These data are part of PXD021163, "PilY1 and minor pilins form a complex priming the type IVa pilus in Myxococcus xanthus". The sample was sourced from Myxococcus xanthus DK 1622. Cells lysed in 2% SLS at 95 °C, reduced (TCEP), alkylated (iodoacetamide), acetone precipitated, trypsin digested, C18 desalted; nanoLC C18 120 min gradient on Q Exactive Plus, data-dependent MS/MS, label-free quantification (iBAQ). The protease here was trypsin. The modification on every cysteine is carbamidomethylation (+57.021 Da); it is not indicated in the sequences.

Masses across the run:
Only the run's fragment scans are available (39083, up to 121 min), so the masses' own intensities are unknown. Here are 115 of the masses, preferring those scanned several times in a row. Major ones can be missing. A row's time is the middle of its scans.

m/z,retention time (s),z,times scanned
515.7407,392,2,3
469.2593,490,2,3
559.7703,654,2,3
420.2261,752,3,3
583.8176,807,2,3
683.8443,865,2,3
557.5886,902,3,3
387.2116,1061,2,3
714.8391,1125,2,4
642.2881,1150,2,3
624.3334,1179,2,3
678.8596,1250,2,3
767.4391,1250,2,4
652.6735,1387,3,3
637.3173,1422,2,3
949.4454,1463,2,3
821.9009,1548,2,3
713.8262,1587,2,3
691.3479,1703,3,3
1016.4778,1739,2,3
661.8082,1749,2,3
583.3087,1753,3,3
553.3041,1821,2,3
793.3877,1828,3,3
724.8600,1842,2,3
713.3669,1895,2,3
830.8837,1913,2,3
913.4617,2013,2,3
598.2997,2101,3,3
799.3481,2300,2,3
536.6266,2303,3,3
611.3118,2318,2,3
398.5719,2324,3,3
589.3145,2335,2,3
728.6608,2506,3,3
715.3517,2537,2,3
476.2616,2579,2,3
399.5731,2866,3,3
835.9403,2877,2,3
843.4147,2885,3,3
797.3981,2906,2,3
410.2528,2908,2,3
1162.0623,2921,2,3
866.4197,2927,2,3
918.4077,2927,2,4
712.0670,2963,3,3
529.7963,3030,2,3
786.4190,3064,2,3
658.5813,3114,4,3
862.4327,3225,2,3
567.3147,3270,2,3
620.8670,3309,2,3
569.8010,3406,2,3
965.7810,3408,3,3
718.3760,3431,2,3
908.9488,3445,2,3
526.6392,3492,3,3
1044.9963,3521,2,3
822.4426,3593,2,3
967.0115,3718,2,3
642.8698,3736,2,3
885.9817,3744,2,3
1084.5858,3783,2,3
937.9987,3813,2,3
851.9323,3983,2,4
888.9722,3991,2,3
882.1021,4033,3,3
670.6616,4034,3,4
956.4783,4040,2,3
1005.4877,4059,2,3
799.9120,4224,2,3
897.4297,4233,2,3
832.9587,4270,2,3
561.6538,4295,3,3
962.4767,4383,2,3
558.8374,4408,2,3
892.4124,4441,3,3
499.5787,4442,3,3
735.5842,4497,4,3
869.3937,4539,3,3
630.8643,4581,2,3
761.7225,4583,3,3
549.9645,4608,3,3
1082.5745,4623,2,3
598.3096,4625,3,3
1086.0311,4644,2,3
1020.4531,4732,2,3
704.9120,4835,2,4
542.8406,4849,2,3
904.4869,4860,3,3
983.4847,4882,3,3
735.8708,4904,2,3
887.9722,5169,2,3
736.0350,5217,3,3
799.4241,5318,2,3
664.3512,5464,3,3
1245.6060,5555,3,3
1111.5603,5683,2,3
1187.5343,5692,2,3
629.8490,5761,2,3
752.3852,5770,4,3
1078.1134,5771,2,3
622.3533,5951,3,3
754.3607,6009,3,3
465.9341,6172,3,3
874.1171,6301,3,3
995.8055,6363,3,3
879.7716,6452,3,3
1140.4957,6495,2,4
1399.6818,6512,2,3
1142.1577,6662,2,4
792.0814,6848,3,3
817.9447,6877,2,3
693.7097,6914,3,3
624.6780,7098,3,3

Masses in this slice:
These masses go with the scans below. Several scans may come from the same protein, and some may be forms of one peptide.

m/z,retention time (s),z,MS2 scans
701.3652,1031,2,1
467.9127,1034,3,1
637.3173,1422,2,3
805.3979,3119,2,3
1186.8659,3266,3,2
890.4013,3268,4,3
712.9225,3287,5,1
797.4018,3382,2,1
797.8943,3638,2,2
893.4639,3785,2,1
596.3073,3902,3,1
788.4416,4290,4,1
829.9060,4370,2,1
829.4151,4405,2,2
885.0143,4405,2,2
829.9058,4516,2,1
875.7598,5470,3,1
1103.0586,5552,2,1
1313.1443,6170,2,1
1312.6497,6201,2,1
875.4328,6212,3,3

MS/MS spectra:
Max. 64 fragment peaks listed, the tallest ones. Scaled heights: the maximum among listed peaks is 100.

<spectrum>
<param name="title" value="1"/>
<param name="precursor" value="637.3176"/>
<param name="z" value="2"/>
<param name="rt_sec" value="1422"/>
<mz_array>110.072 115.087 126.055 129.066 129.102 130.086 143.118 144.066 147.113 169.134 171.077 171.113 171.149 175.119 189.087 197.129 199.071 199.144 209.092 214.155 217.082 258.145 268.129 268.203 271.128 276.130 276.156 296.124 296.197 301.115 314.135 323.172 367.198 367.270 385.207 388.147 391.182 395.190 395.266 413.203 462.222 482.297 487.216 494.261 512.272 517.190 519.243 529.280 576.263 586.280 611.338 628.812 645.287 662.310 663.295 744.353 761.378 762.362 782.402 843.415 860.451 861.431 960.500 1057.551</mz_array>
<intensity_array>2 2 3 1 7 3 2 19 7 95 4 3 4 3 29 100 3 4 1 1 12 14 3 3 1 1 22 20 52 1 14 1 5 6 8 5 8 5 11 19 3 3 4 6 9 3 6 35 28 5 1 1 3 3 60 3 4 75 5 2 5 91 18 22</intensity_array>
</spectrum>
Assignments: 147.113 = y1, 276.156 = y2, 391.182 = y3, 462.222 = y4, 519.243 = y5, 576.263 = y6, 663.295 = y7, 762.362 = y8, 861.431 = y9, 960.500 = y10, 1057.551 = y11, 529.280 = y11^2, 217.082 = b2, 314.135 = b3, 413.203 = b4, 512.272 = b5, 611.338 = b6, 129.102 = y1-H2O, 130.086 = y1-NH3, 258.145 = y2-H2O, 645.287 = y7-H2O, 744.353 = y8-H2O, 843.415 = y9-H2O, 199.071 = b2-H2O, 296.124 = b3-H2O, 395.190 = b4-H2O, 494.261 = b5-H2O, 189.087 = a2, 385.207 = a4, 129.066 = internal GA, 169.134 = internal PV-CO, 171.149 = internal VV-CO, 197.129 = internal PV, 199.144 = internal VV, 296.197 = internal PVV, 301.115 = internal GGAN[Deamidated], 395.266 = internal PVVV, 482.297 = internal PVVVS
Peptide: DTPVVVSGGAN[Deamidated]EK (99%)
From: Matrix-associated zinc metalloprotease FibA (fibA, Q1CZD2)

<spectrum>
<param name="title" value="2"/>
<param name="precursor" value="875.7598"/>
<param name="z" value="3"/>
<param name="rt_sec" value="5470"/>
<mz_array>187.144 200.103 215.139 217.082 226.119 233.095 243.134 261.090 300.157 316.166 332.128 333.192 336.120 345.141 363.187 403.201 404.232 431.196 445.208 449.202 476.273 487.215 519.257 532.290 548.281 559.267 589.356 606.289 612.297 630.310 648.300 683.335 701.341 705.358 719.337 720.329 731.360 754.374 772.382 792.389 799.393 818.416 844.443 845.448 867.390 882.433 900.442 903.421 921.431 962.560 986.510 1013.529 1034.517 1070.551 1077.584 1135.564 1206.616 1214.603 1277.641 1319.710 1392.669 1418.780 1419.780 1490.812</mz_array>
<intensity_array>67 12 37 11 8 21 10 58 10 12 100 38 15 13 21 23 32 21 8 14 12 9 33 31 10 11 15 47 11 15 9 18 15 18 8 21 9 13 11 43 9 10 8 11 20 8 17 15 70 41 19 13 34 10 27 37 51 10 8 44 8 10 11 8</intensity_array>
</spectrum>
Assignments: 333.192 = y2, 404.232 = y3, 519.257 = y4, 606.289 = y5, 705.358 = y6, 792.389 = y7, 921.431 = y8, 1034.517 = y9, 1135.564 = y10, 1277.641 = y12, 1392.669 = y13, 215.139 = b2, 559.267 = b5, 630.310 = b6, 701.341 = b7, 772.382 = b8, 900.442 = b9, 1013.529 = b10, 1070.551 = b11, 316.166 = y2-NH3, 903.421 = y8-H2O, 612.297 = b6-H2O, 683.335 = b7-H2O, 754.374 = b8-H2O, 882.433 = b9-H2O, 187.144 = a2, 200.103 = internal QA, 217.082 = internal SE, 243.134 = internal IE, 336.120 = internal GYD, 345.141 = internal SEQ, 449.202 = internal LGYD
Peptide: TISEQAAAQLGYDAATIESVSN[Deamidated]AWK (99%)
From: Matrix-associated zinc metalloprotease FibA (fibA, Q1CZD2)

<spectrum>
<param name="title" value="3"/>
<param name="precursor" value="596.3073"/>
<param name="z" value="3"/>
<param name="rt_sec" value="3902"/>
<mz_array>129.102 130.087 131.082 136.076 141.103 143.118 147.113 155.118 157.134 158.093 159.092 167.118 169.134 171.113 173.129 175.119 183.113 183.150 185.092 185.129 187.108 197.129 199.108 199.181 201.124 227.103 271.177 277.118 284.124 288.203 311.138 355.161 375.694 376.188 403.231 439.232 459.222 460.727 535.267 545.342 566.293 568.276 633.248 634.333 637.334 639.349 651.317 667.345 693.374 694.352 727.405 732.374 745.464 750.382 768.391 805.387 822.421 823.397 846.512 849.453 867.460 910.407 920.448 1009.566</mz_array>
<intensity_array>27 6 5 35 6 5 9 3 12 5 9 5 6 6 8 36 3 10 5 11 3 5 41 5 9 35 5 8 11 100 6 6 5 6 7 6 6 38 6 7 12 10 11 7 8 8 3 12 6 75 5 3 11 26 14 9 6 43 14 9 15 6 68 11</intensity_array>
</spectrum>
Assignments: 175.119 = y1, 288.203 = y2, 403.231 = y3, 566.293 = y4, 637.334 = y5, 694.352 = y6, 823.397 = y7, 920.448 = y8, 460.727 = y8^2, 439.232 = b3, 568.276 = b4, 667.345 = b5, 768.391 = b6, 867.460 = b7, 158.093 = y1-NH3, 271.177 = y2-NH3, 805.387 = y7-H2O, 750.382 = b6-H2O, 375.694 = b6-H2O^2, 376.188 = b6-NH3^2, 849.453 = b7-H2O, 639.349 = a5, 169.134 = internal VP-CO, 173.129 = internal VT-CO, 183.113 = internal VT-H2O, 197.129 = internal VP, 199.108 = internal PE-CO, 201.124 = internal VT, 227.103 = internal PE, 277.118 = internal FE, 284.124 = internal PEG, 311.138 = internal YF, 355.161 = internal PEGA, 633.248 = internal PEGAYN[Deamidated], 136.076 = imm Y
Peptide: KYFEVTVPEGAYN[Deamidated]LR (99%)
From: Matrix-associated zinc metalloprotease FibA (fibA, Q1CZD2)

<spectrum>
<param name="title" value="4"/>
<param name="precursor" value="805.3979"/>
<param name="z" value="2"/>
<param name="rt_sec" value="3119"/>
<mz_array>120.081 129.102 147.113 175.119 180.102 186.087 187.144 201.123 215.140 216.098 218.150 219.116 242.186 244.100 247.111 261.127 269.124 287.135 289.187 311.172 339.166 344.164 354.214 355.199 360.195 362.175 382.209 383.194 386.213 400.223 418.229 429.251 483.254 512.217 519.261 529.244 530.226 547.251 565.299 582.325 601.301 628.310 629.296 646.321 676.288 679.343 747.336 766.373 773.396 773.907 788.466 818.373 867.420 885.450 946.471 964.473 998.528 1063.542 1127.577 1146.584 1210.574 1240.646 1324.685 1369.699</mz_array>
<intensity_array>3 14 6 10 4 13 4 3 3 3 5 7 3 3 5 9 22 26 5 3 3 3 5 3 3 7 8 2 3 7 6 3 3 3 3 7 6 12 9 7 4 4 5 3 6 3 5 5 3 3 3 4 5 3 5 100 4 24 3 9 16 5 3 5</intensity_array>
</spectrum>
Assignments: 147.113 = y1, 218.150 = y2, 289.187 = y3, 418.229 = y4, 565.299 = y5, 679.343 = y6, 766.373 = y7, 867.420 = y8, 964.473 = y9, 1063.542 = y10, 1210.574 = y11, 186.087 = b2, 287.135 = b3, 400.223 = b4, 547.251 = b5, 646.321 = b6, 129.102 = y1-H2O, 201.123 = y2-NH3, 946.471 = y9-H2O, 1146.584 = y11-CH4SO, 269.124 = b3-H2O, 382.209 = b4-H2O, 383.194 = b4-NH3, 483.254 = b5-CH4SO, 529.244 = b5-H2O, 530.226 = b5-NH3, 582.325 = b6-CH4SO, 628.310 = b6-H2O, 629.296 = b6-NH3, 519.261 = a5, 773.396 = precursor-CH4SO^2, 187.144 = internal TL-CO, 215.140 = internal TL, 216.098 = internal NT, 219.116 = internal M[Oxidation]V-CO, 247.111 = internal M[Oxidation]V, 261.127 = internal LM[Oxidation], 344.164 = internal M[Oxidation]VP, 360.195 = internal LM[Oxidation]V, 362.175 = internal TLM[Oxidation], 120.081 = imm F
Peptide: ANTLM[Oxidation]VPTSNFEAAK (99%)
From: Matrix-associated zinc metalloprotease FibA (fibA, Q1CZD2)

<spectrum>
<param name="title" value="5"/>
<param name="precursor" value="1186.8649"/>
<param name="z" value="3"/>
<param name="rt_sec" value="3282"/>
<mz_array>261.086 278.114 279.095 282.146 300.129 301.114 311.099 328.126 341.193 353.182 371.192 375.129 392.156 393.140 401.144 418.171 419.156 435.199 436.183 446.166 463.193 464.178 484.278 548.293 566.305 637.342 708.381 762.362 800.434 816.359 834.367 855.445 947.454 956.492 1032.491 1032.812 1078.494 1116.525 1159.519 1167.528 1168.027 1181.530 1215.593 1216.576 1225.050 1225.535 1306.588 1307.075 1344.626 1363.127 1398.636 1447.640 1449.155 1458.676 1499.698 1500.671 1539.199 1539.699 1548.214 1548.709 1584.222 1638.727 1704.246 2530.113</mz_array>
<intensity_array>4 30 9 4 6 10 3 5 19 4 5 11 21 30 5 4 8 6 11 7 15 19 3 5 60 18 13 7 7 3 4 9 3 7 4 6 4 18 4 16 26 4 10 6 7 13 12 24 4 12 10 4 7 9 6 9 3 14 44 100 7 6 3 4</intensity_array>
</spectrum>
Assignments: 341.193 = y3, 566.305 = y5, 637.342 = y6, 708.381 = y7, 855.445 = y8, 956.492 = y9, 1116.525 = y10, 1215.593 = y11, 1344.626 = y12, 1458.676 = y13, 1167.528 = y21^2, 1225.050 = y22^2, 1306.588 = y23^2, 1363.127 = y24^2, 1398.636 = y25^2, 1449.155 = y26^2, 1499.698 = y27^2, 1548.214 = y28^2, 278.114 = b2, 393.140 = b3, 464.178 = b4, 834.367 = b8, 947.454 = b9, 1225.535 = b11, 1638.727 = b14, 1078.494 = y20-H2O^2, 1539.199 = y28-H2O^2, 1539.699 = y28-NH3^2, 261.086 = b2-NH3, 375.129 = b3-H2O, 446.166 = b4-H2O, 816.359 = b8-H2O, 436.183 = a4, 279.095 = internal YD, 300.129 = internal AGGN, 301.114 = internal NN[Deamidated]A, 371.192 = internal APTT, 484.278 = internal PTTAL, 1168.027 = y21^2 M+1, 1548.709 = y28^2 M+1
Peptide: YNN[Deamidated]APTTALYDCRPYAGGNNEVCTFAAPQHGK (35%)
From: Matrix-associated zinc metalloprotease FibA (fibA, Q1CZD2), if the peptide is right

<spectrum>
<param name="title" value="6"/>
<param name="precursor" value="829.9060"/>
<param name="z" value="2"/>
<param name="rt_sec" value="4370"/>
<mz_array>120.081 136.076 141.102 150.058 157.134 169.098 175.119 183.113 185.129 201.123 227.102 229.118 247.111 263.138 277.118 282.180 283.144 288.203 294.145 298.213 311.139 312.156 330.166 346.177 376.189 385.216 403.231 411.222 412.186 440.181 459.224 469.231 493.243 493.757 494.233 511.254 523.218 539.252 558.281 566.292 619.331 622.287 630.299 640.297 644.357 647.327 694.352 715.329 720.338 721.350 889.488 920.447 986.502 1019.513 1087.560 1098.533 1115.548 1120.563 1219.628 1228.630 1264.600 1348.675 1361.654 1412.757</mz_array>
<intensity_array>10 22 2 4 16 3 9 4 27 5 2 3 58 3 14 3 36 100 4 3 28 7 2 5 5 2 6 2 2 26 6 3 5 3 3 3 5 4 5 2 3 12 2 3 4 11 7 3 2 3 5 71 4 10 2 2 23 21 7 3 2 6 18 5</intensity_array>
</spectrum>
Relative to scan 3, this peptide measures about 128.10 Da lighter. Recurring here: that scan's y1, y2, y3, y4, y6 and y8. Shifted by that mass: that scan's b4 to 440.181 (b3 here), b5 to 539.252 (b4 here), b6 to 640.297 (b5 here).
Assignments: 175.119 = y1, 288.203 = y2, 403.231 = y3, 566.292 = y4, 694.352 = y6, 920.447 = y8, 1019.513 = y9, 1120.563 = y10, 1219.628 = y11, 1348.675 = y12, 311.139 = b2, 440.181 = b3, 539.252 = b4, 640.297 = b5, 622.287 = b5-H2O, 721.350 = b6-H2O, 283.144 = a2, 412.186 = a3, 511.254 = a4, 183.113 = internal VT-H2O, 201.123 = internal VT, 227.102 = internal PE, 229.118 = internal EV, 277.118 = internal FE, 312.156 = internal EVT-H2O, 330.166 = internal EVT, 376.189 = internal FEV, 120.081 = imm F, 136.076 = imm Y
Peptide: YFEVTVPEGAYN[Deamidated]LR (99%)
From: Matrix-associated zinc metalloprotease FibA (fibA, Q1CZD2)

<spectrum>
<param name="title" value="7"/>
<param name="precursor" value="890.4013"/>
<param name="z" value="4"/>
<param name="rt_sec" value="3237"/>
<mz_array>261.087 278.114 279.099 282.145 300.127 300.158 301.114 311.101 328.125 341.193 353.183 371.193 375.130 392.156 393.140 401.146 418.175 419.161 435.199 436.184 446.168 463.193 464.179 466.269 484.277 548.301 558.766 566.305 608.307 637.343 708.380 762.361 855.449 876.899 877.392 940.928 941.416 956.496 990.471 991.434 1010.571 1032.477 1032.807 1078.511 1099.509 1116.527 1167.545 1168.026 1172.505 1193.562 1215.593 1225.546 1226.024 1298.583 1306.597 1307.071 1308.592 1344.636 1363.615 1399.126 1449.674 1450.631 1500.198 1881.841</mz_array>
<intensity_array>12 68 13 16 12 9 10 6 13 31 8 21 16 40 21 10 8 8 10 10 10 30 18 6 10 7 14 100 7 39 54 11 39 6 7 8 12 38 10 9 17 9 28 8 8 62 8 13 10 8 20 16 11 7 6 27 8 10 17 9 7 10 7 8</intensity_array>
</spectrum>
Assignments: 341.193 = y3, 566.305 = y5, 637.343 = y6, 708.380 = y7, 855.449 = y8, 956.496 = y9, 1116.527 = y10, 558.766 = y10^2, 1215.593 = y11, 608.307 = y11^2, 1344.636 = y12, 1168.026 = y21^2, 1225.546 = y22^2, 1307.071 = y23^2, 1363.615 = y24^2, 1399.126 = y25^2, 1449.674 = y26^2, 1500.198 = y27^2, 1032.807 = y28^3, 278.114 = b2, 392.156 = b3, 463.193 = b4, 1172.505 = b21^2, 1099.509 = y10-NH3, 261.087 = b2-NH3, 375.130 = b3-NH3, 446.168 = b4-NH3, 435.199 = a4, 279.099 = internal YD, 282.145 = internal PTT-H2O, 300.158 = internal PTT, 371.193 = internal APTT, 484.277 = internal PTTAL
Peptide: YNNAPTTALYDCRPYAGGNN[Deamidated]EVCTFAAPQHGK (50%); alternatively YNNAPTTALYDCRPYAGGN[Deamidated]NEVCTFAAPQHGK (45%)
From: Matrix-associated zinc metalloprotease FibA (fibA, Q1CZD2)

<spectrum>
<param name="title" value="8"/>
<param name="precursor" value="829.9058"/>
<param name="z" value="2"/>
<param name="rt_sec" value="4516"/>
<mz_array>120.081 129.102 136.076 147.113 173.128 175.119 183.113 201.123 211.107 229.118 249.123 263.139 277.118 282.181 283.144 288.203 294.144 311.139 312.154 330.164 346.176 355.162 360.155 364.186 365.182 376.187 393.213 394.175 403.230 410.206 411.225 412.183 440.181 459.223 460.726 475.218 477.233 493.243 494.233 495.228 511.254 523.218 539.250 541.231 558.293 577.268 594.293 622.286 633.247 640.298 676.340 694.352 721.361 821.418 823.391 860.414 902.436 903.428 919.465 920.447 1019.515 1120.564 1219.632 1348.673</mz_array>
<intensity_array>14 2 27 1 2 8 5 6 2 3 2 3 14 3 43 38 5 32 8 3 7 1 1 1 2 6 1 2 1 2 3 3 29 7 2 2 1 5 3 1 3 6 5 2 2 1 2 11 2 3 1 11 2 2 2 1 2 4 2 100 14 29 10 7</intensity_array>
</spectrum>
The same precursor as scan 6, but 2 min later. Shared peaks include that scan's y2, y3, y6, y8, y9, y10, y11 and y12.
Assignments: 175.119 = y1, 288.203 = y2, 403.230 = y3, 694.352 = y6, 823.391 = y7, 920.447 = y8, 460.726 = y8^2, 1019.515 = y9, 1120.564 = y10, 1219.632 = y11, 1348.673 = y12, 311.139 = b2, 440.181 = b3, 539.250 = b4, 640.298 = b5, 902.436 = y8-H2O, 903.428 = y8-NH3, 622.286 = b5-H2O, 721.361 = b6-H2O, 283.144 = a2, 412.183 = a3, 511.254 = a4, 173.128 = internal VT-CO, 183.113 = internal VT-H2O, 201.123 = internal VT, 211.107 = internal EV-H2O, 229.118 = internal EV, 249.123 = internal FE-CO, 277.118 = internal FE, 312.154 = internal EVT-H2O, 330.164 = internal EVT, 355.162 = internal PEGA, 376.187 = internal FEV, 477.233 = internal FEVT, 633.247 = internal PEGAYN[Deamidated], 120.081 = imm F, 136.076 = imm Y
Peptide: YFEVTVPEGAYN[Deamidated]LR (99%)
From: Matrix-associated zinc metalloprotease FibA (fibA, Q1CZD2)

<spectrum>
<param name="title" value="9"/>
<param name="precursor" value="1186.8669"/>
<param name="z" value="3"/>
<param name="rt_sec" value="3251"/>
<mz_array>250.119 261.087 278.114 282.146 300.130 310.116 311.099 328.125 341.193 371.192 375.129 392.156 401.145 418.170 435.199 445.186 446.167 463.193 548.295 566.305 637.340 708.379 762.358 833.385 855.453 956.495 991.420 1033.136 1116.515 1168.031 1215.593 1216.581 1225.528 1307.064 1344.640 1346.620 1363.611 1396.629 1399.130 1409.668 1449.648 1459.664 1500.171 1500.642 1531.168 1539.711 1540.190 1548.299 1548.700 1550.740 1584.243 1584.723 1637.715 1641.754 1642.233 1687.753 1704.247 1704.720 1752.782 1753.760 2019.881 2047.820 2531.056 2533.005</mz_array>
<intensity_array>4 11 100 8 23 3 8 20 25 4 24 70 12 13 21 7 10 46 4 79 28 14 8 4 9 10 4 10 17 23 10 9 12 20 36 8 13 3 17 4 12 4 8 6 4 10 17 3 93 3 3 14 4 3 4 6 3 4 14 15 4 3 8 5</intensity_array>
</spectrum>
Assignments: 341.193 = y3, 566.305 = y5, 637.340 = y6, 708.379 = y7, 855.453 = y8, 956.495 = y9, 1116.515 = y10, 1215.593 = y11, 1344.640 = y12, 1459.664 = y13, 1687.753 = y16, 1168.031 = y21^2, 1225.528 = y22^2, 1307.064 = y23^2, 1363.611 = y24^2, 1399.130 = y25^2, 1449.648 = y26^2, 1500.171 = y27^2, 1548.700 = y28^2, 278.114 = b2, 392.156 = b3, 463.193 = b4, 833.385 = b8, 1539.711 = y28-H2O^2, 1540.190 = y28-NH3^2, 261.087 = b2-NH3, 375.129 = b3-NH3, 445.186 = b4-H2O, 446.167 = b4-NH3, 250.119 = a2, 435.199 = a4, 300.130 = internal NNA, 371.192 = internal APTT
Peptide: YNNAPTTALYDCRPYAGGNN[Deamidated]EVCTFAAPQHGK (95%)
From: Matrix-associated zinc metalloprotease FibA (fibA, Q1CZD2)

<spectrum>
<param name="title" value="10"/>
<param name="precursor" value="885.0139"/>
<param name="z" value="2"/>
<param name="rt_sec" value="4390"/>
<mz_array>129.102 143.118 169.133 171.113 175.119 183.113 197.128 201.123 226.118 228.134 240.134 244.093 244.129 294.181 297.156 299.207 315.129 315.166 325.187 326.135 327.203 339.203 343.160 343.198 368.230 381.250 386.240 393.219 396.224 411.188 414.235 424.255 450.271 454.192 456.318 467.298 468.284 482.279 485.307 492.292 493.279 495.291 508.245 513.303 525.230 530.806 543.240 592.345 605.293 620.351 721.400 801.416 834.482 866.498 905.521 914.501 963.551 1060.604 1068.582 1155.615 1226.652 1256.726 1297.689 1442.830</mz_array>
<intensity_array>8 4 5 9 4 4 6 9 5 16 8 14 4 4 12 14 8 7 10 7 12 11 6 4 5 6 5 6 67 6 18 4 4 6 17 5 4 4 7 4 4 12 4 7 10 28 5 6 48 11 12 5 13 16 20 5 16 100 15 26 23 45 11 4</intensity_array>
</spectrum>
Assignments: 456.318 = y4, 866.498 = y8, 963.551 = y9, 482.279 = y9^2, 1060.604 = y10, 530.806 = y10^2, 1256.726 = y12, 1442.830 = y14, 171.113 = b2, 228.134 = b3, 327.203 = b4, 414.235 = b5, 513.303 = b6, 129.102 = y1-H2O, 620.351 = y12-NH3^2, 396.224 = b5-H2O, 495.291 = b6-H2O, 592.345 = b7-H2O, 143.118 = a2, 299.207 = a4, 386.240 = a5, 485.307 = a6, 169.133 = internal VP-CO, 197.128 = internal VP, 226.118 = internal GVS-H2O, 244.129 = internal GVS, 294.181 = internal PVP, 343.198 = internal VGVS, 411.188 = internal PPTD, 605.293 = internal PPPPTD
Peptide: AVGVSVPVPPPPTDPIVK (99%)
From: Matrix-associated zinc metalloprotease FibA (fibA, Q1CZD2)
Likely interfering peptide: EVDQAASYALTGAVFAR (2+), giving 175.119 = y1, 492.292 = y4, 543.240 = b5, 721.400 = y7, 834.482 = y8, 905.521 = y9, 1068.582 = y10, 1155.615 = y11, 1226.652 = y12, 1297.689 = y13

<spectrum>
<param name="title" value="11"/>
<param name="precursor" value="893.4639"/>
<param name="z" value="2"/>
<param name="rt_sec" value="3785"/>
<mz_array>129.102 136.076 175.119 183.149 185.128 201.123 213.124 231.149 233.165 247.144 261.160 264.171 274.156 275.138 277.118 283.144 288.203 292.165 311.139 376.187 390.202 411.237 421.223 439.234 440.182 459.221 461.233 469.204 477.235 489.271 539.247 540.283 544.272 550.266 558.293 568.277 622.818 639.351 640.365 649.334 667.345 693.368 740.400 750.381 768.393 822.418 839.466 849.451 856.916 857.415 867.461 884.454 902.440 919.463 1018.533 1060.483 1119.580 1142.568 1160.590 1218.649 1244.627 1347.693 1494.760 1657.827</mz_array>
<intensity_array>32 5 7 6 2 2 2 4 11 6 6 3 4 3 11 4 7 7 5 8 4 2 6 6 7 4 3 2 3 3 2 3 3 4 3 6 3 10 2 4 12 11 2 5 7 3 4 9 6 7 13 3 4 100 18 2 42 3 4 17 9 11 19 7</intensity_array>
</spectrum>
Relative to scan 3, the neutral mass is about 0.99 Da lighter. Recurring here: that scan's b3, b4, b5, b6, b7, y1 and y2. Shifted by that mass: scan 3's y6 to 693.368, y7 to 822.418, y8 to 919.463.
Assignments: 175.119 = y1, 288.203 = y2, 693.368 = y6, 822.418 = y7, 919.463 = y8, 1018.533 = y9, 1119.580 = y10, 1218.649 = y11, 1347.693 = y12, 1494.760 = y13, 1657.827 = y14, 292.165 = b2, 439.234 = b3, 568.277 = b4, 667.345 = b5, 768.393 = b6, 867.461 = b7, 902.440 = y8-NH3, 274.156 = b2-H2O, 275.138 = b2-NH3, 421.223 = b3-H2O, 550.266 = b4-H2O, 649.334 = b5-H2O, 750.381 = b6-H2O, 849.451 = b7-H2O, 264.171 = a2, 411.237 = a3, 540.283 = a4, 639.351 = a5, 740.400 = a6, 839.466 = a7, 884.454 = precursor-H2O^2, 201.123 = internal VT, 277.118 = internal FE, 283.144 = internal YF-CO, 311.139 = internal YF, 376.187 = internal FEV, 440.182 = internal YFE, 477.235 = internal FEVT, 539.247 = internal YFEV, 136.076 = imm Y
Peptide: KYFEVTVPEGAYNLR (99%)
From: Matrix-associated zinc metalloprotease FibA (fibA, Q1CZD2)

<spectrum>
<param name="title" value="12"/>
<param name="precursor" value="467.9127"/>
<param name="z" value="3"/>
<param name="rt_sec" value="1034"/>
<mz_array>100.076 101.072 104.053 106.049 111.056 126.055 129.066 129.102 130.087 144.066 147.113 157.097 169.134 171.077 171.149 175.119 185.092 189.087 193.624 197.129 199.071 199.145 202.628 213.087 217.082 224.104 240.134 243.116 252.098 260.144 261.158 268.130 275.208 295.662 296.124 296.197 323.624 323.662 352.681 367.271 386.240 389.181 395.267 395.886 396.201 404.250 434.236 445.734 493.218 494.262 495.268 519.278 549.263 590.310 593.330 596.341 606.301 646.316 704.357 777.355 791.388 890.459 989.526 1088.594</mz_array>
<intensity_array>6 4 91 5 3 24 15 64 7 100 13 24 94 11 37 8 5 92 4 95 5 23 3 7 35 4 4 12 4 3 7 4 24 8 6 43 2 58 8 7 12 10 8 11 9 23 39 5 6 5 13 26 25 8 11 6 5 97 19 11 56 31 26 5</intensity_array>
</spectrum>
Against scan 1, the neutral mass is about 128.10 Da heavier. The peaks in common include that scan's b2 and y1. Moved by the same mass: that scan's y2 to 404.250 (y3 here), y3 to 519.278 (y4 here), y4 to 590.310 (y5 here), y6 to 704.357 (y7 here), y7 to 791.388 (y8 here).
Assignments: 147.113 = y1, 275.208 = y2, 404.250 = y3, 202.628 = y3^2, 519.278 = y4, 260.144 = y4^2, 590.310 = y5, 295.662 = y5^2, 704.357 = y7, 352.681 = y7^2, 791.388 = y8, 396.201 = y8^2, 890.459 = y9, 445.734 = y9^2, 989.526 = y10, 495.268 = y10^2, 1088.594 = y11, 593.330 = y12^2, 395.886 = y12^3, 217.082 = b2, 129.102 = y1-H2O, 130.087 = y1-NH3, 386.240 = y3-H2O, 193.624 = y3-H2O^2, 199.071 = b2-H2O, 296.124 = b3-H2O, 494.262 = b5-H2O, 189.087 = a2, 296.197 = internal PVV, 395.267 = internal PVVV
Peptide: DTPVVVSGGAN[Deamidated]EKK (99%)
From: Matrix-associated zinc metalloprotease FibA (fibA, Q1CZD2)

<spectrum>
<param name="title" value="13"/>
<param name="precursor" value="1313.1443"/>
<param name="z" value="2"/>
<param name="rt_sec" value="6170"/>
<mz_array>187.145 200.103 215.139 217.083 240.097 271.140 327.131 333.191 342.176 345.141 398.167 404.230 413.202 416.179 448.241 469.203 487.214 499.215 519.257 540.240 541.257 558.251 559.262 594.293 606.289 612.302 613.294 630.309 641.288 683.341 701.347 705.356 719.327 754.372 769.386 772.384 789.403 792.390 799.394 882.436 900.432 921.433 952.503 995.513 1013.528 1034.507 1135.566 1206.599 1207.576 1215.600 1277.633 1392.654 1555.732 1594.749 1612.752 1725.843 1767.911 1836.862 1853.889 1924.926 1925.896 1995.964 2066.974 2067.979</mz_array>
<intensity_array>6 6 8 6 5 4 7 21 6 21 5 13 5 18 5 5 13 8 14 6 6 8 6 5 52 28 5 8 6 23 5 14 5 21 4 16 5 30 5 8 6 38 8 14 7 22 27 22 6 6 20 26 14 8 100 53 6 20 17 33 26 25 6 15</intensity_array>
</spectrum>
The same neutral mass as scan 2, in a different charge state, but 12 min later. The peaks in common include scan 2's y5, y6, y7, y8, y9, y10, y12 and y13.
Assignments: 333.191 = y2, 404.230 = y3, 519.257 = y4, 606.289 = y5, 705.356 = y6, 792.390 = y7, 921.433 = y8, 1034.507 = y9, 1135.566 = y10, 1206.599 = y11, 1277.633 = y12, 1392.654 = y13, 1555.732 = y14, 1612.752 = y15, 1725.843 = y16, 1853.889 = y17, 1924.926 = y18, 1995.964 = y19, 215.139 = b2, 630.309 = b6, 701.347 = b7, 772.384 = b8, 900.432 = b9, 1013.528 = b10, 1594.749 = y15-H2O, 1836.862 = y17-NH3, 413.202 = b4-H2O, 541.257 = b5-H2O, 612.302 = b6-H2O, 683.341 = b7-H2O, 754.372 = b8-H2O, 882.436 = b9-H2O, 995.513 = b10-H2O, 1215.600 = b12-H2O, 187.145 = a2, 200.103 = internal QA, 217.083 = internal SE, 271.140 = internal QAA, 327.131 = internal SEQ-H2O, 342.176 = internal QAAA, 345.141 = internal SEQ, 416.179 = internal SEQA
Peptide: TISEQAAAQLGYDAATIESVSN[Deamidated]AWK (99%)
From: Matrix-associated zinc metalloprotease FibA (fibA, Q1CZD2)

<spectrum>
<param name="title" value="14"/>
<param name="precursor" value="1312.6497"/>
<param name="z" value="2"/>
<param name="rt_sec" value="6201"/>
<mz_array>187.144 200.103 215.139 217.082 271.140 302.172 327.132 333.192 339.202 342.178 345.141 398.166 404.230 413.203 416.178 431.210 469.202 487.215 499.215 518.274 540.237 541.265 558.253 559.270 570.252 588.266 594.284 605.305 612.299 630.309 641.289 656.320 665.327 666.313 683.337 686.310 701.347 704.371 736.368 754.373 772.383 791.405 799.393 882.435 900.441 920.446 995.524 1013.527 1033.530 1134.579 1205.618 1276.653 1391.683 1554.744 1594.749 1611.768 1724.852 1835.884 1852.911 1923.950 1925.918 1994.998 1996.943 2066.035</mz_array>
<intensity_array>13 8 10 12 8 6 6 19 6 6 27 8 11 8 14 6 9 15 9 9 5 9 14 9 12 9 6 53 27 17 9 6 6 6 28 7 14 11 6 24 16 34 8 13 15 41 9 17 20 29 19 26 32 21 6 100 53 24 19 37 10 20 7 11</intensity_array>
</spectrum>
Compared with scan 2, this peptide measures about 0.97 Da lighter. Shared peaks include scan 2's b5, b6, b7, b8, b9, b10, y2 and y3. Moved by the same mass: scan 2's y4 to 518.274, y5 to 605.305, y6 to 704.371, y7 to 791.405, y8 to 920.446.
Assignments: 333.192 = y2, 404.230 = y3, 518.274 = y4, 605.305 = y5, 704.371 = y6, 791.405 = y7, 920.446 = y8, 1033.530 = y9, 1134.579 = y10, 1205.618 = y11, 1276.653 = y12, 1391.683 = y13, 1554.744 = y14, 1611.768 = y15, 1724.852 = y16, 1852.911 = y17, 1923.950 = y18, 1994.998 = y19, 2066.035 = y20, 215.139 = b2, 302.172 = b3, 431.210 = b4, 559.270 = b5, 630.309 = b6, 701.347 = b7, 772.383 = b8, 900.441 = b9, 1013.527 = b10, 1594.749 = y15-NH3, 1835.884 = y17-NH3, 413.203 = b4-H2O, 541.265 = b5-H2O, 612.299 = b6-H2O, 683.337 = b7-H2O, 754.373 = b8-H2O, 882.435 = b9-H2O, 995.524 = b10-H2O, 187.144 = a2, 200.103 = internal QA, 217.082 = internal SE, 271.140 = internal QAA, 327.132 = internal SEQ-H2O, 342.178 = internal QAAA, 345.141 = internal SEQ, 416.178 = internal SEQA
Peptide: TISEQAAAQLGYDAATIESVSNAWK (99%)
From: Matrix-associated zinc metalloprotease FibA (fibA, Q1CZD2)

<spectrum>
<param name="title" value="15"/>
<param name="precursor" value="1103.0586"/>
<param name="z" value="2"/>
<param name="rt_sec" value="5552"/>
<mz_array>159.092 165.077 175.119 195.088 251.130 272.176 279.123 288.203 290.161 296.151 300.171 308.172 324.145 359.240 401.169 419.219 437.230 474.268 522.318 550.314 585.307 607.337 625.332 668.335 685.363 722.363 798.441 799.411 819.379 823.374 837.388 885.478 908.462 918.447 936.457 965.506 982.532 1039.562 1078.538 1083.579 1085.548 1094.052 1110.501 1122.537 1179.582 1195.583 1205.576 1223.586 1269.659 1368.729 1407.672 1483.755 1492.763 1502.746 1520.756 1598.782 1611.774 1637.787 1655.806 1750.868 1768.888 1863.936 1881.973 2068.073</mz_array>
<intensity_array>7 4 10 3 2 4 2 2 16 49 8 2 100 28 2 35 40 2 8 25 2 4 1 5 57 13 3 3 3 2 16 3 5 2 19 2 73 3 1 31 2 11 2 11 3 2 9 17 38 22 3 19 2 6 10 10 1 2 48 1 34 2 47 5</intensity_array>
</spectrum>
Assignments: 175.119 = y1, 288.203 = y2, 359.240 = y3, 474.268 = y4, 685.363 = y6, 798.441 = y7, 885.478 = y8, 982.532 = y9, 1083.579 = y10, 1269.659 = y11, 1368.729 = y12, 1483.755 = y13, 1598.782 = y14, 1655.806 = y15, 1768.888 = y16, 1881.973 = y17, 324.145 = b2, 437.230 = b3, 550.314 = b4, 607.337 = b5, 722.363 = b6, 837.388 = b7, 936.457 = b8, 1122.537 = b9, 1223.586 = b10, 1407.672 = b12, 1520.756 = b13, 668.335 = y6-NH3, 965.506 = y9-NH3, 1637.787 = y15-H2O, 1750.868 = y16-H2O, 419.219 = b3-H2O, 819.379 = b7-H2O, 918.447 = b8-H2O, 1205.576 = b10-H2O, 1502.746 = b13-H2O, 296.151 = a2, 522.318 = a4, 908.462 = a8, 1195.583 = a10, 1492.763 = a13, 1094.052 = precursor-H2O^2, 272.176 = internal WL-CO, 300.171 = internal WL, 401.169 = internal IGDD, 159.092 = imm W
Peptide: HWLIGDDVWTPSIPNDALR (99%)
From: Matrix-associated zinc metalloprotease FibA (fibA, Q1CZD2)

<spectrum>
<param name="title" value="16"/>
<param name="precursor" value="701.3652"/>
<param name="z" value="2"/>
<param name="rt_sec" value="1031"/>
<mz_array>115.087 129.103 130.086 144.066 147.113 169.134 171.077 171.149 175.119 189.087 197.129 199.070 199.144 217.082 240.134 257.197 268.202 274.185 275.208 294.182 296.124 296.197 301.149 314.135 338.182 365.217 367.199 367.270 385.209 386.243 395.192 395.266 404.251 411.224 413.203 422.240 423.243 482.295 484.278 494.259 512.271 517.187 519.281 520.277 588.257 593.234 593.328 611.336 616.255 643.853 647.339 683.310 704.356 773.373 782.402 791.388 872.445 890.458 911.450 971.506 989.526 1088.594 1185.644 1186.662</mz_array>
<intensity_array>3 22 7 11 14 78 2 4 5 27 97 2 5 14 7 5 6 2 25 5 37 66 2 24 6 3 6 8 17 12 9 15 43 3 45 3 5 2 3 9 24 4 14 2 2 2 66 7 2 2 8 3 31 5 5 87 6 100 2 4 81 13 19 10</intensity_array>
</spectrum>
The same neutral mass as scan 12, at another charge and at about the same time. The peaks in common include scan 12's y3, y4, y7, y8, y9, y10, y11 and y12^2.
Assignments: 147.113 = y1, 275.208 = y2, 404.251 = y3, 519.281 = y4, 647.339 = y6, 704.356 = y7, 791.388 = y8, 890.458 = y9, 989.526 = y10, 1088.594 = y11, 1185.644 = y12, 593.328 = y12^2, 643.853 = y13^2, 217.082 = b2, 314.135 = b3, 413.203 = b4, 512.271 = b5, 611.336 = b6, 129.103 = y1-H2O, 130.086 = y1-NH3, 257.197 = y2-H2O, 386.243 = y3-H2O, 773.373 = y8-H2O, 872.445 = y9-H2O, 199.070 = b2-H2O, 296.124 = b3-H2O, 395.192 = b4-H2O, 494.259 = b5-H2O, 189.087 = a2, 385.209 = a4, 484.278 = a5, 169.134 = internal PV-CO, 171.149 = internal VV-CO, 197.129 = internal PV, 199.144 = internal VV, 296.197 = internal PVV, 301.149 = internal VSGG, 395.266 = internal PVVV, 482.295 = internal PVVVS
Peptide: DTPVVVSGGAN[Deamidated]EKK (99%)
From: Matrix-associated zinc metalloprotease FibA (fibA, Q1CZD2)

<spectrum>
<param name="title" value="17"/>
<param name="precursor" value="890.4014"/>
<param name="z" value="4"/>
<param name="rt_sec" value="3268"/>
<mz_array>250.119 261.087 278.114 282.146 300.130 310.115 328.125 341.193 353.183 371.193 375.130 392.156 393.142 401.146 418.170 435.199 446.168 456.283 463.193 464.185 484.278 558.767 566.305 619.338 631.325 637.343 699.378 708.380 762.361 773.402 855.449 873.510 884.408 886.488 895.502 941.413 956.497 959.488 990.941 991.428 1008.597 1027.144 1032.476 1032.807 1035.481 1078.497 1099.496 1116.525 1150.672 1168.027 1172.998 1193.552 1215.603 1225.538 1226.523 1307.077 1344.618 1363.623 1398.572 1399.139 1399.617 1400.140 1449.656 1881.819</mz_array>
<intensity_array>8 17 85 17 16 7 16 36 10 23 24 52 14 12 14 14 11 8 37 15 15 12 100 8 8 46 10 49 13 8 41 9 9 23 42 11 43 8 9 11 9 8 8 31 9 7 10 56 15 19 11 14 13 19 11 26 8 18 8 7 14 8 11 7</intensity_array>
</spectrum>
Assignments: 341.193 = y3, 566.305 = y5, 637.343 = y6, 708.380 = y7, 855.449 = y8, 956.497 = y9, 1116.525 = y10, 558.767 = y10^2, 1215.603 = y11, 1168.027 = y21^2, 1225.538 = y22^2, 1307.077 = y23^2, 1363.623 = y24^2, 1399.139 = y25^2, 1449.656 = y26^2, 1032.807 = y28^3, 278.114 = b2, 392.156 = b3, 463.193 = b4, 1099.496 = y10-NH3, 261.087 = b2-NH3, 375.130 = b3-NH3, 446.168 = b4-NH3, 250.119 = a2, 435.199 = a4, 300.130 = internal NNA, 371.193 = internal APTT, 484.278 = internal PTTAL
Peptide: YNNAPTTALYDCRPYAGGNN[Deamidated]EVCTFAAPQHGK (50%); alternatively YNNAPTTALYDCRPYAGGN[Deamidated]NEVCTFAAPQHGK (45%)
From: Matrix-associated zinc metalloprotease FibA (fibA, Q1CZD2)

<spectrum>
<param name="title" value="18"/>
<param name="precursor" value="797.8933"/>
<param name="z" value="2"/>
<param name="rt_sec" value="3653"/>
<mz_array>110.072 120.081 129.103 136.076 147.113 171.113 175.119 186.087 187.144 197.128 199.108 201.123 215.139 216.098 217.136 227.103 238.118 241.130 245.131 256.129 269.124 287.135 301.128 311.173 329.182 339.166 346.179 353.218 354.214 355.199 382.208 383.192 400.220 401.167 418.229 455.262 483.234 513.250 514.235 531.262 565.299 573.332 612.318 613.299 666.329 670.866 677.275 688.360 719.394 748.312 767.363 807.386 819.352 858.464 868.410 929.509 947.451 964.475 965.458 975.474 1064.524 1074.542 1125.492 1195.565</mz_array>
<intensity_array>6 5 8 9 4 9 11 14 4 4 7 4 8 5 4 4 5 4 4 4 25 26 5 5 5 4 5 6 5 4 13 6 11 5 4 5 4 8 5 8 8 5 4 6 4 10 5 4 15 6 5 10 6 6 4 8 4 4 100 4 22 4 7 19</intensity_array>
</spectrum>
Relative to scan 4, the neutral mass is about 15.01 Da lighter. Shared peaks include that scan's b2, b3, b4, y1, y4 and y5. Shifted by that mass: that scan's y11 to 1195.565.
Assignments: 147.113 = y1, 418.229 = y4, 565.299 = y5, 767.363 = y7, 868.410 = y8, 965.458 = y9, 483.234 = y9^2, 1064.524 = y10, 1195.565 = y11, 186.087 = b2, 287.135 = b3, 400.220 = b4, 531.262 = b5, 129.103 = y1-H2O, 201.123 = y2-NH3, 947.451 = y9-H2O, 269.124 = b3-H2O, 382.208 = b4-H2O, 383.192 = b4-NH3, 513.250 = b5-H2O, 514.235 = b5-NH3, 612.318 = b6-H2O, 613.299 = b6-NH3, 171.113 = internal PT-CO, 187.144 = internal TL-CO, 197.128 = internal VP, 199.108 = internal PT, 215.139 = internal TL, 216.098 = internal NT, 217.136 = internal LM-CO, 245.131 = internal LM, 311.173 = internal NTL-H2O, 329.182 = internal NTL, 346.179 = internal TLM, 401.167 = internal PTSN[Deamidated], 677.275 = internal PTSN[Deamidated]FE, 120.081 = imm F
Peptide: ANTLMVPTSN[Deamidated]FEAAK (95%)
From: Matrix-associated zinc metalloprotease FibA (fibA, Q1CZD2)

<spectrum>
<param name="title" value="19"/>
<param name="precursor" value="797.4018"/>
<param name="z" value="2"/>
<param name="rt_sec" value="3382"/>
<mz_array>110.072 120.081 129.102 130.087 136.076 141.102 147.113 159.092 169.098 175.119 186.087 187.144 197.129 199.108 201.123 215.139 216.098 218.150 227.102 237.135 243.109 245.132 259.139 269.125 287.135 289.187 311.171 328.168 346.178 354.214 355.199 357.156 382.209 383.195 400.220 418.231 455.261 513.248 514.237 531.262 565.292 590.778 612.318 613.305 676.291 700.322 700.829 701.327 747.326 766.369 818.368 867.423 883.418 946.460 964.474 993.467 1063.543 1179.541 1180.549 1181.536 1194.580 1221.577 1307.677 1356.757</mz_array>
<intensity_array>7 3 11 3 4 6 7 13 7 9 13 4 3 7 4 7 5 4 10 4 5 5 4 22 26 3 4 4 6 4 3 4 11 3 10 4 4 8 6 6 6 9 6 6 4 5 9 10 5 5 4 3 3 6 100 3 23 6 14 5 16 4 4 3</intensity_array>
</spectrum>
Against scan 18, the neutral mass is about 0.98 Da lighter. Recurring here: scan 18's b2, b3, b4, b5, y1 and y4. Shifted by that mass: that scan's y7 to 766.369, y8 to 867.423, y9 to 964.474, y10 to 1063.543, y11 to 1194.580.
Assignments: 147.113 = y1, 218.150 = y2, 289.187 = y3, 418.231 = y4, 766.369 = y7, 867.423 = y8, 964.474 = y9, 1063.543 = y10, 1194.580 = y11, 1307.677 = y12, 186.087 = b2, 287.135 = b3, 400.220 = b4, 531.262 = b5, 129.102 = y1-H2O, 130.087 = y1-NH3, 201.123 = y2-NH3, 946.460 = y9-H2O, 269.125 = b3-H2O, 382.209 = b4-H2O, 383.195 = b4-NH3, 513.248 = b5-H2O, 514.237 = b5-NH3, 612.318 = b6-H2O, 613.305 = b6-NH3, 259.139 = a3, 187.144 = internal TL-CO, 197.129 = internal VP, 199.108 = internal PT, 215.139 = internal TL, 216.098 = internal NT, 245.132 = internal LM, 328.168 = internal MVP, 346.178 = internal TLM, 676.291 = internal PTSNFE, 120.081 = imm F
Peptide: ANTLMVPTSNFEAAK (99%)
From: Matrix-associated zinc metalloprotease FibA (fibA, Q1CZD2)

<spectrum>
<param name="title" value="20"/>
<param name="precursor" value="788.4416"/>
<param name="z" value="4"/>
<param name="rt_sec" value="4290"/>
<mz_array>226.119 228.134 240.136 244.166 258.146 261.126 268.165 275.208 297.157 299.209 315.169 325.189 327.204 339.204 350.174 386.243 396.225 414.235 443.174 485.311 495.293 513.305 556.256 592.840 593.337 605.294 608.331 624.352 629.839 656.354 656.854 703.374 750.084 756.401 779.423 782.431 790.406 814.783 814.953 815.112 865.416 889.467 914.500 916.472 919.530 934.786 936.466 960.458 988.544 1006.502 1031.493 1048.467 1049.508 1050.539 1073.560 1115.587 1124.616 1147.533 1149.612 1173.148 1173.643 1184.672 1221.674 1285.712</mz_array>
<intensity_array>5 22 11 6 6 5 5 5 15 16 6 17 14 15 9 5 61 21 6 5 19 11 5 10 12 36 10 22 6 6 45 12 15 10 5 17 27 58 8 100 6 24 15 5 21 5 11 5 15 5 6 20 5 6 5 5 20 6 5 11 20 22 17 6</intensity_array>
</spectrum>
Against scan 10, this peptide measures about 1381.72 Da heavier. Recurring here: that scan's b3, b4, b5 and b6. Shifted by that mass, divided by the ion's charge: scan 10's y9^2 to 1173.148 (y23^2 here), y10^2 to 1221.674 (y24^2 here).
Assignments: 275.208 = y2, 703.374 = y7, 790.406 = y8, 889.467 = y9, 988.544 = y10, 1184.672 = y12, 592.840 = y12^2, 1285.712 = y13, 919.530 = y18^2, 1124.616 = y22^2, 750.084 = y22^3, 1173.148 = y23^2, 782.431 = y23^3, 1221.674 = y24^2, 814.783 = y24^3, 228.134 = b3, 327.204 = b4, 414.235 = b5, 513.305 = b6, 386.243 = y3-H2O, 315.169 = y6-NH3^2, 756.401 = y15-NH3^2, 396.225 = b5-H2O, 495.293 = b6-H2O, 299.209 = a4, 485.311 = a6, 240.136 = internal EK-H2O, 258.146 = internal EK, 605.294 = internal PPPPTD, 593.337 = y12^2 M+1, 815.112 = y24^3 M+1, 1173.643 = y23^2 M+1
Peptide: AVGVSVPVPPPPTDPIVKDTPVVVSGGANEKK (90%)
From: Matrix-associated zinc metalloprotease FibA (fibA, Q1CZD2)

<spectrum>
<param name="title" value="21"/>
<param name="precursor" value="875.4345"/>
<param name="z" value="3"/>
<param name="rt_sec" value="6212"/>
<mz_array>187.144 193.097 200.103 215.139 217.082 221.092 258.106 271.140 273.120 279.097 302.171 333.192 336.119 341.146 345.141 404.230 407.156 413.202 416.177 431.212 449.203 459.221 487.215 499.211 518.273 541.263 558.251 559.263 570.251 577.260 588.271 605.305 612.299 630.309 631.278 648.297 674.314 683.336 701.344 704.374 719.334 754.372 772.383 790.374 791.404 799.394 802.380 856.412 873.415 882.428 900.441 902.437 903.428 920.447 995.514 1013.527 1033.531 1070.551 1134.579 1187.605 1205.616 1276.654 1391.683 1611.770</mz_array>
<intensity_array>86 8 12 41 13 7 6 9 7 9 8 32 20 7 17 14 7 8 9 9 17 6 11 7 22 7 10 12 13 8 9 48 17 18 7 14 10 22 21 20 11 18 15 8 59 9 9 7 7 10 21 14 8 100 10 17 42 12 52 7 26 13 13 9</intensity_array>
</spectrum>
The same neutral mass as scan 14, at another charge and at about the same time. Recurring here: scan 14's y7, y8, y9, y10, y11, y12, y13 and y15.
Assignments: 333.192 = y2, 404.230 = y3, 518.273 = y4, 605.305 = y5, 704.374 = y6, 791.404 = y7, 920.447 = y8, 1033.531 = y9, 1134.579 = y10, 1205.616 = y11, 1276.654 = y12, 1391.683 = y13, 1611.770 = y15, 215.139 = b2, 302.171 = b3, 431.212 = b4, 630.309 = b6, 701.344 = b7, 772.383 = b8, 900.441 = b9, 1013.527 = b10, 1070.551 = b11, 902.437 = y8-H2O, 903.428 = y8-NH3, 1187.605 = y11-H2O, 413.202 = b4-H2O, 541.263 = b5-H2O, 612.299 = b6-H2O, 683.336 = b7-H2O, 754.372 = b8-H2O, 882.428 = b9-H2O, 995.514 = b10-H2O, 187.144 = a2, 193.097 = internal GY-CO, 200.103 = internal QA, 217.082 = internal SE, 221.092 = internal GY, 258.106 = internal EQ, 271.140 = internal QAA, 273.120 = internal SNA, 279.097 = internal YD, 336.119 = internal GYD, 345.141 = internal SEQ, 407.156 = internal GYDA, 416.177 = internal SEQA, 449.203 = internal LGYD
Peptide: TISEQAAAQLGYDAATIESVSNAWK (99%)
From: Matrix-associated zinc metalloprotease FibA (fibA, Q1CZD2)

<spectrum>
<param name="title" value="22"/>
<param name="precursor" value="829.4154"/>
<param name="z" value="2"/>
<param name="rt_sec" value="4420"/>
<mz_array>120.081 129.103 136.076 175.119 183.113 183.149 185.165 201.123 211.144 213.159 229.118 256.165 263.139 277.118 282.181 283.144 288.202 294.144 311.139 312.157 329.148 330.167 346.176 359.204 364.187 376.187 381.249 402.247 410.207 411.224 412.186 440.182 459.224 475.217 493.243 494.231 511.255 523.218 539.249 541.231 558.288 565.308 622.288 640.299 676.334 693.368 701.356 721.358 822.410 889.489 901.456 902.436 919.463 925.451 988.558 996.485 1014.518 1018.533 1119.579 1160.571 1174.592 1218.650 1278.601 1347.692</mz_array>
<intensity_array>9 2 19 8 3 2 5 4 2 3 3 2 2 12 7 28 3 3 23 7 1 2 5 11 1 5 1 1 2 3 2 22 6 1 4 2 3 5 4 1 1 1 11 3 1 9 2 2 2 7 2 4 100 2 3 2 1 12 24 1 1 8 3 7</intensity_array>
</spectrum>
Compared with scan 8, the neutral mass is about 0.98 Da lighter. Shared peaks include scan 8's b2, b3, b4, b5, y1 and y2. Shifted by that mass: scan 8's y3 to 402.247, y6 to 693.368, y7 to 822.410, y8 to 919.463, y9 to 1018.533.
Assignments: 175.119 = y1, 288.202 = y2, 402.247 = y3, 565.308 = y4, 693.368 = y6, 822.410 = y7, 919.463 = y8, 1018.533 = y9, 1119.579 = y10, 1218.650 = y11, 1347.692 = y12, 311.139 = b2, 440.182 = b3, 539.249 = b4, 640.299 = b5, 676.334 = y6-NH3, 901.456 = y8-H2O, 902.436 = y8-NH3, 622.288 = b5-H2O, 721.358 = b6-H2O, 283.144 = a2, 412.186 = a3, 511.255 = a4, 183.113 = internal VT-H2O, 201.123 = internal VT, 229.118 = internal EV, 277.118 = internal FE, 312.157 = internal EVT-H2O, 330.167 = internal EVT, 376.187 = internal FEV, 120.081 = imm F, 136.076 = imm Y
Peptide: YFEVTVPEGAYNLR (99%)
From: Matrix-associated zinc metalloprotease FibA (fibA, Q1CZD2)

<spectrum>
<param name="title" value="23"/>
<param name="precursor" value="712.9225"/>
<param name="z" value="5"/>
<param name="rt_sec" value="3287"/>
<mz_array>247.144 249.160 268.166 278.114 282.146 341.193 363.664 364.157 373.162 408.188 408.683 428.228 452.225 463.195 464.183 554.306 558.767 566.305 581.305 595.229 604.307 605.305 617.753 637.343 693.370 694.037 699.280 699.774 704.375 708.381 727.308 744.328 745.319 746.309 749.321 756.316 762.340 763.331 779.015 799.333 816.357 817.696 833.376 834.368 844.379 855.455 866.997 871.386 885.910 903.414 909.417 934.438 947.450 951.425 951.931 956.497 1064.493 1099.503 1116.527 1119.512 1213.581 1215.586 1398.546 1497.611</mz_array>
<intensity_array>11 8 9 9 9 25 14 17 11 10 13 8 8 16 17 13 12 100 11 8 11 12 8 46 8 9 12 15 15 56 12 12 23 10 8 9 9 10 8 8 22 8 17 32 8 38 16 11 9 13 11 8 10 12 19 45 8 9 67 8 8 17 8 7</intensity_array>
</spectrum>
Assignments: 341.193 = y3, 566.305 = y5, 637.343 = y6, 708.381 = y7, 855.455 = y8, 428.228 = y8^2, 956.497 = y9, 1116.527 = y10, 558.767 = y10^2, 1215.586 = y11, 871.386 = y23^3, 278.114 = b2, 464.183 = b4, 763.331 = b7, 834.368 = b8, 947.450 = b9, 452.225 = y4-NH3, 1099.503 = y10-NH3, 951.931 = y18-H2O^2, 745.319 = b7-H2O, 816.357 = b8-H2O, 762.340 = b13-H2O^2, 595.229 = internal YDCR
Peptide: YNN[Deamidated]APTTALYDCRPYAGGNNEVCTFAAPQHGK at M+2 (30%); alternatively YNNAPTTALYDCRPYAGGN[Deamidated]NEVCTFAAPQHGK at M+2 (25%); alternatively YNNAPTTALYDCRPYAGGNN[Deamidated]EVCTFAAPQHGK at M+2 (25%); alternatively YN[Deamidated]NAPTTALYDCRPYAGGNNEVCTFAAPQHGK at M+2 (5%)
From: Matrix-associated zinc metalloprotease FibA (fibA, Q1CZD2)

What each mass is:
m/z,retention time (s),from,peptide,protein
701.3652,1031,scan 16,DTPVVVSGGAN[Deamidated]EKK,fibA
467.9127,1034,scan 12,DTPVVVSGGAN[Deamidated]EKK,fibA
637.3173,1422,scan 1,DTPVVVSGGAN[Deamidated]EK,fibA
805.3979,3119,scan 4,ANTLM[Oxidation]VPTSNFEAAK,fibA
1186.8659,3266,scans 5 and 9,YNNAPTTALYDCRPYAGGNN[Deamidated]EVCTFAAPQHGK,fibA
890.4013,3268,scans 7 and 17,YNNAPTTALYDCRPYAGGNN[Deamidated]EVCTFAAPQHGK (site uncertain),fibA
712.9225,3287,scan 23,YNN[Deamidated]APTTALYDCRPYAGGNNEVCTFAAPQHGK at M+2 (uncertain),fibA
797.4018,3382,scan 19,ANTLMVPTSNFEAAK,fibA
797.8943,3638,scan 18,ANTLMVPTSN[Deamidated]FEAAK,fibA
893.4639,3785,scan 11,KYFEVTVPEGAYNLR,fibA
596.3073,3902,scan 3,KYFEVTVPEGAYN[Deamidated]LR,fibA
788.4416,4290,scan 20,AVGVSVPVPPPPTDPIVKDTPVVVSGGANEKK,fibA
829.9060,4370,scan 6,YFEVTVPEGAYN[Deamidated]LR,fibA
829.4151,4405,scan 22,YFEVTVPEGAYNLR,fibA
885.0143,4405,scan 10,AVGVSVPVPPPPTDPIVK,fibA
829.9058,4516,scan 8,YFEVTVPEGAYN[Deamidated]LR,fibA
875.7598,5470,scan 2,TISEQAAAQLGYDAATIESVSN[Deamidated]AWK,fibA
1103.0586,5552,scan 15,HWLIGDDVWTPSIPNDALR,fibA
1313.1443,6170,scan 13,TISEQAAAQLGYDAATIESVSN[Deamidated]AWK,fibA
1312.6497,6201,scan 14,TISEQAAAQLGYDAATIESVSNAWK,fibA
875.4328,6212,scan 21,TISEQAAAQLGYDAATIESVSNAWK,fibA

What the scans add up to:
- Scans 1, 2, 3, 4, 6, 7, 8, 9, 10, 11, 12, 13, 14, 15, 16, 17, 18, 19, 20, 21, 22 and 23: 10 peptides of Matrix-associated zinc metalloprotease FibA (fibA, Q1CZD2). These scans cover residues 389-407, 475-560 and 576-607 of its 744 residues. Scan 5 may belong here too.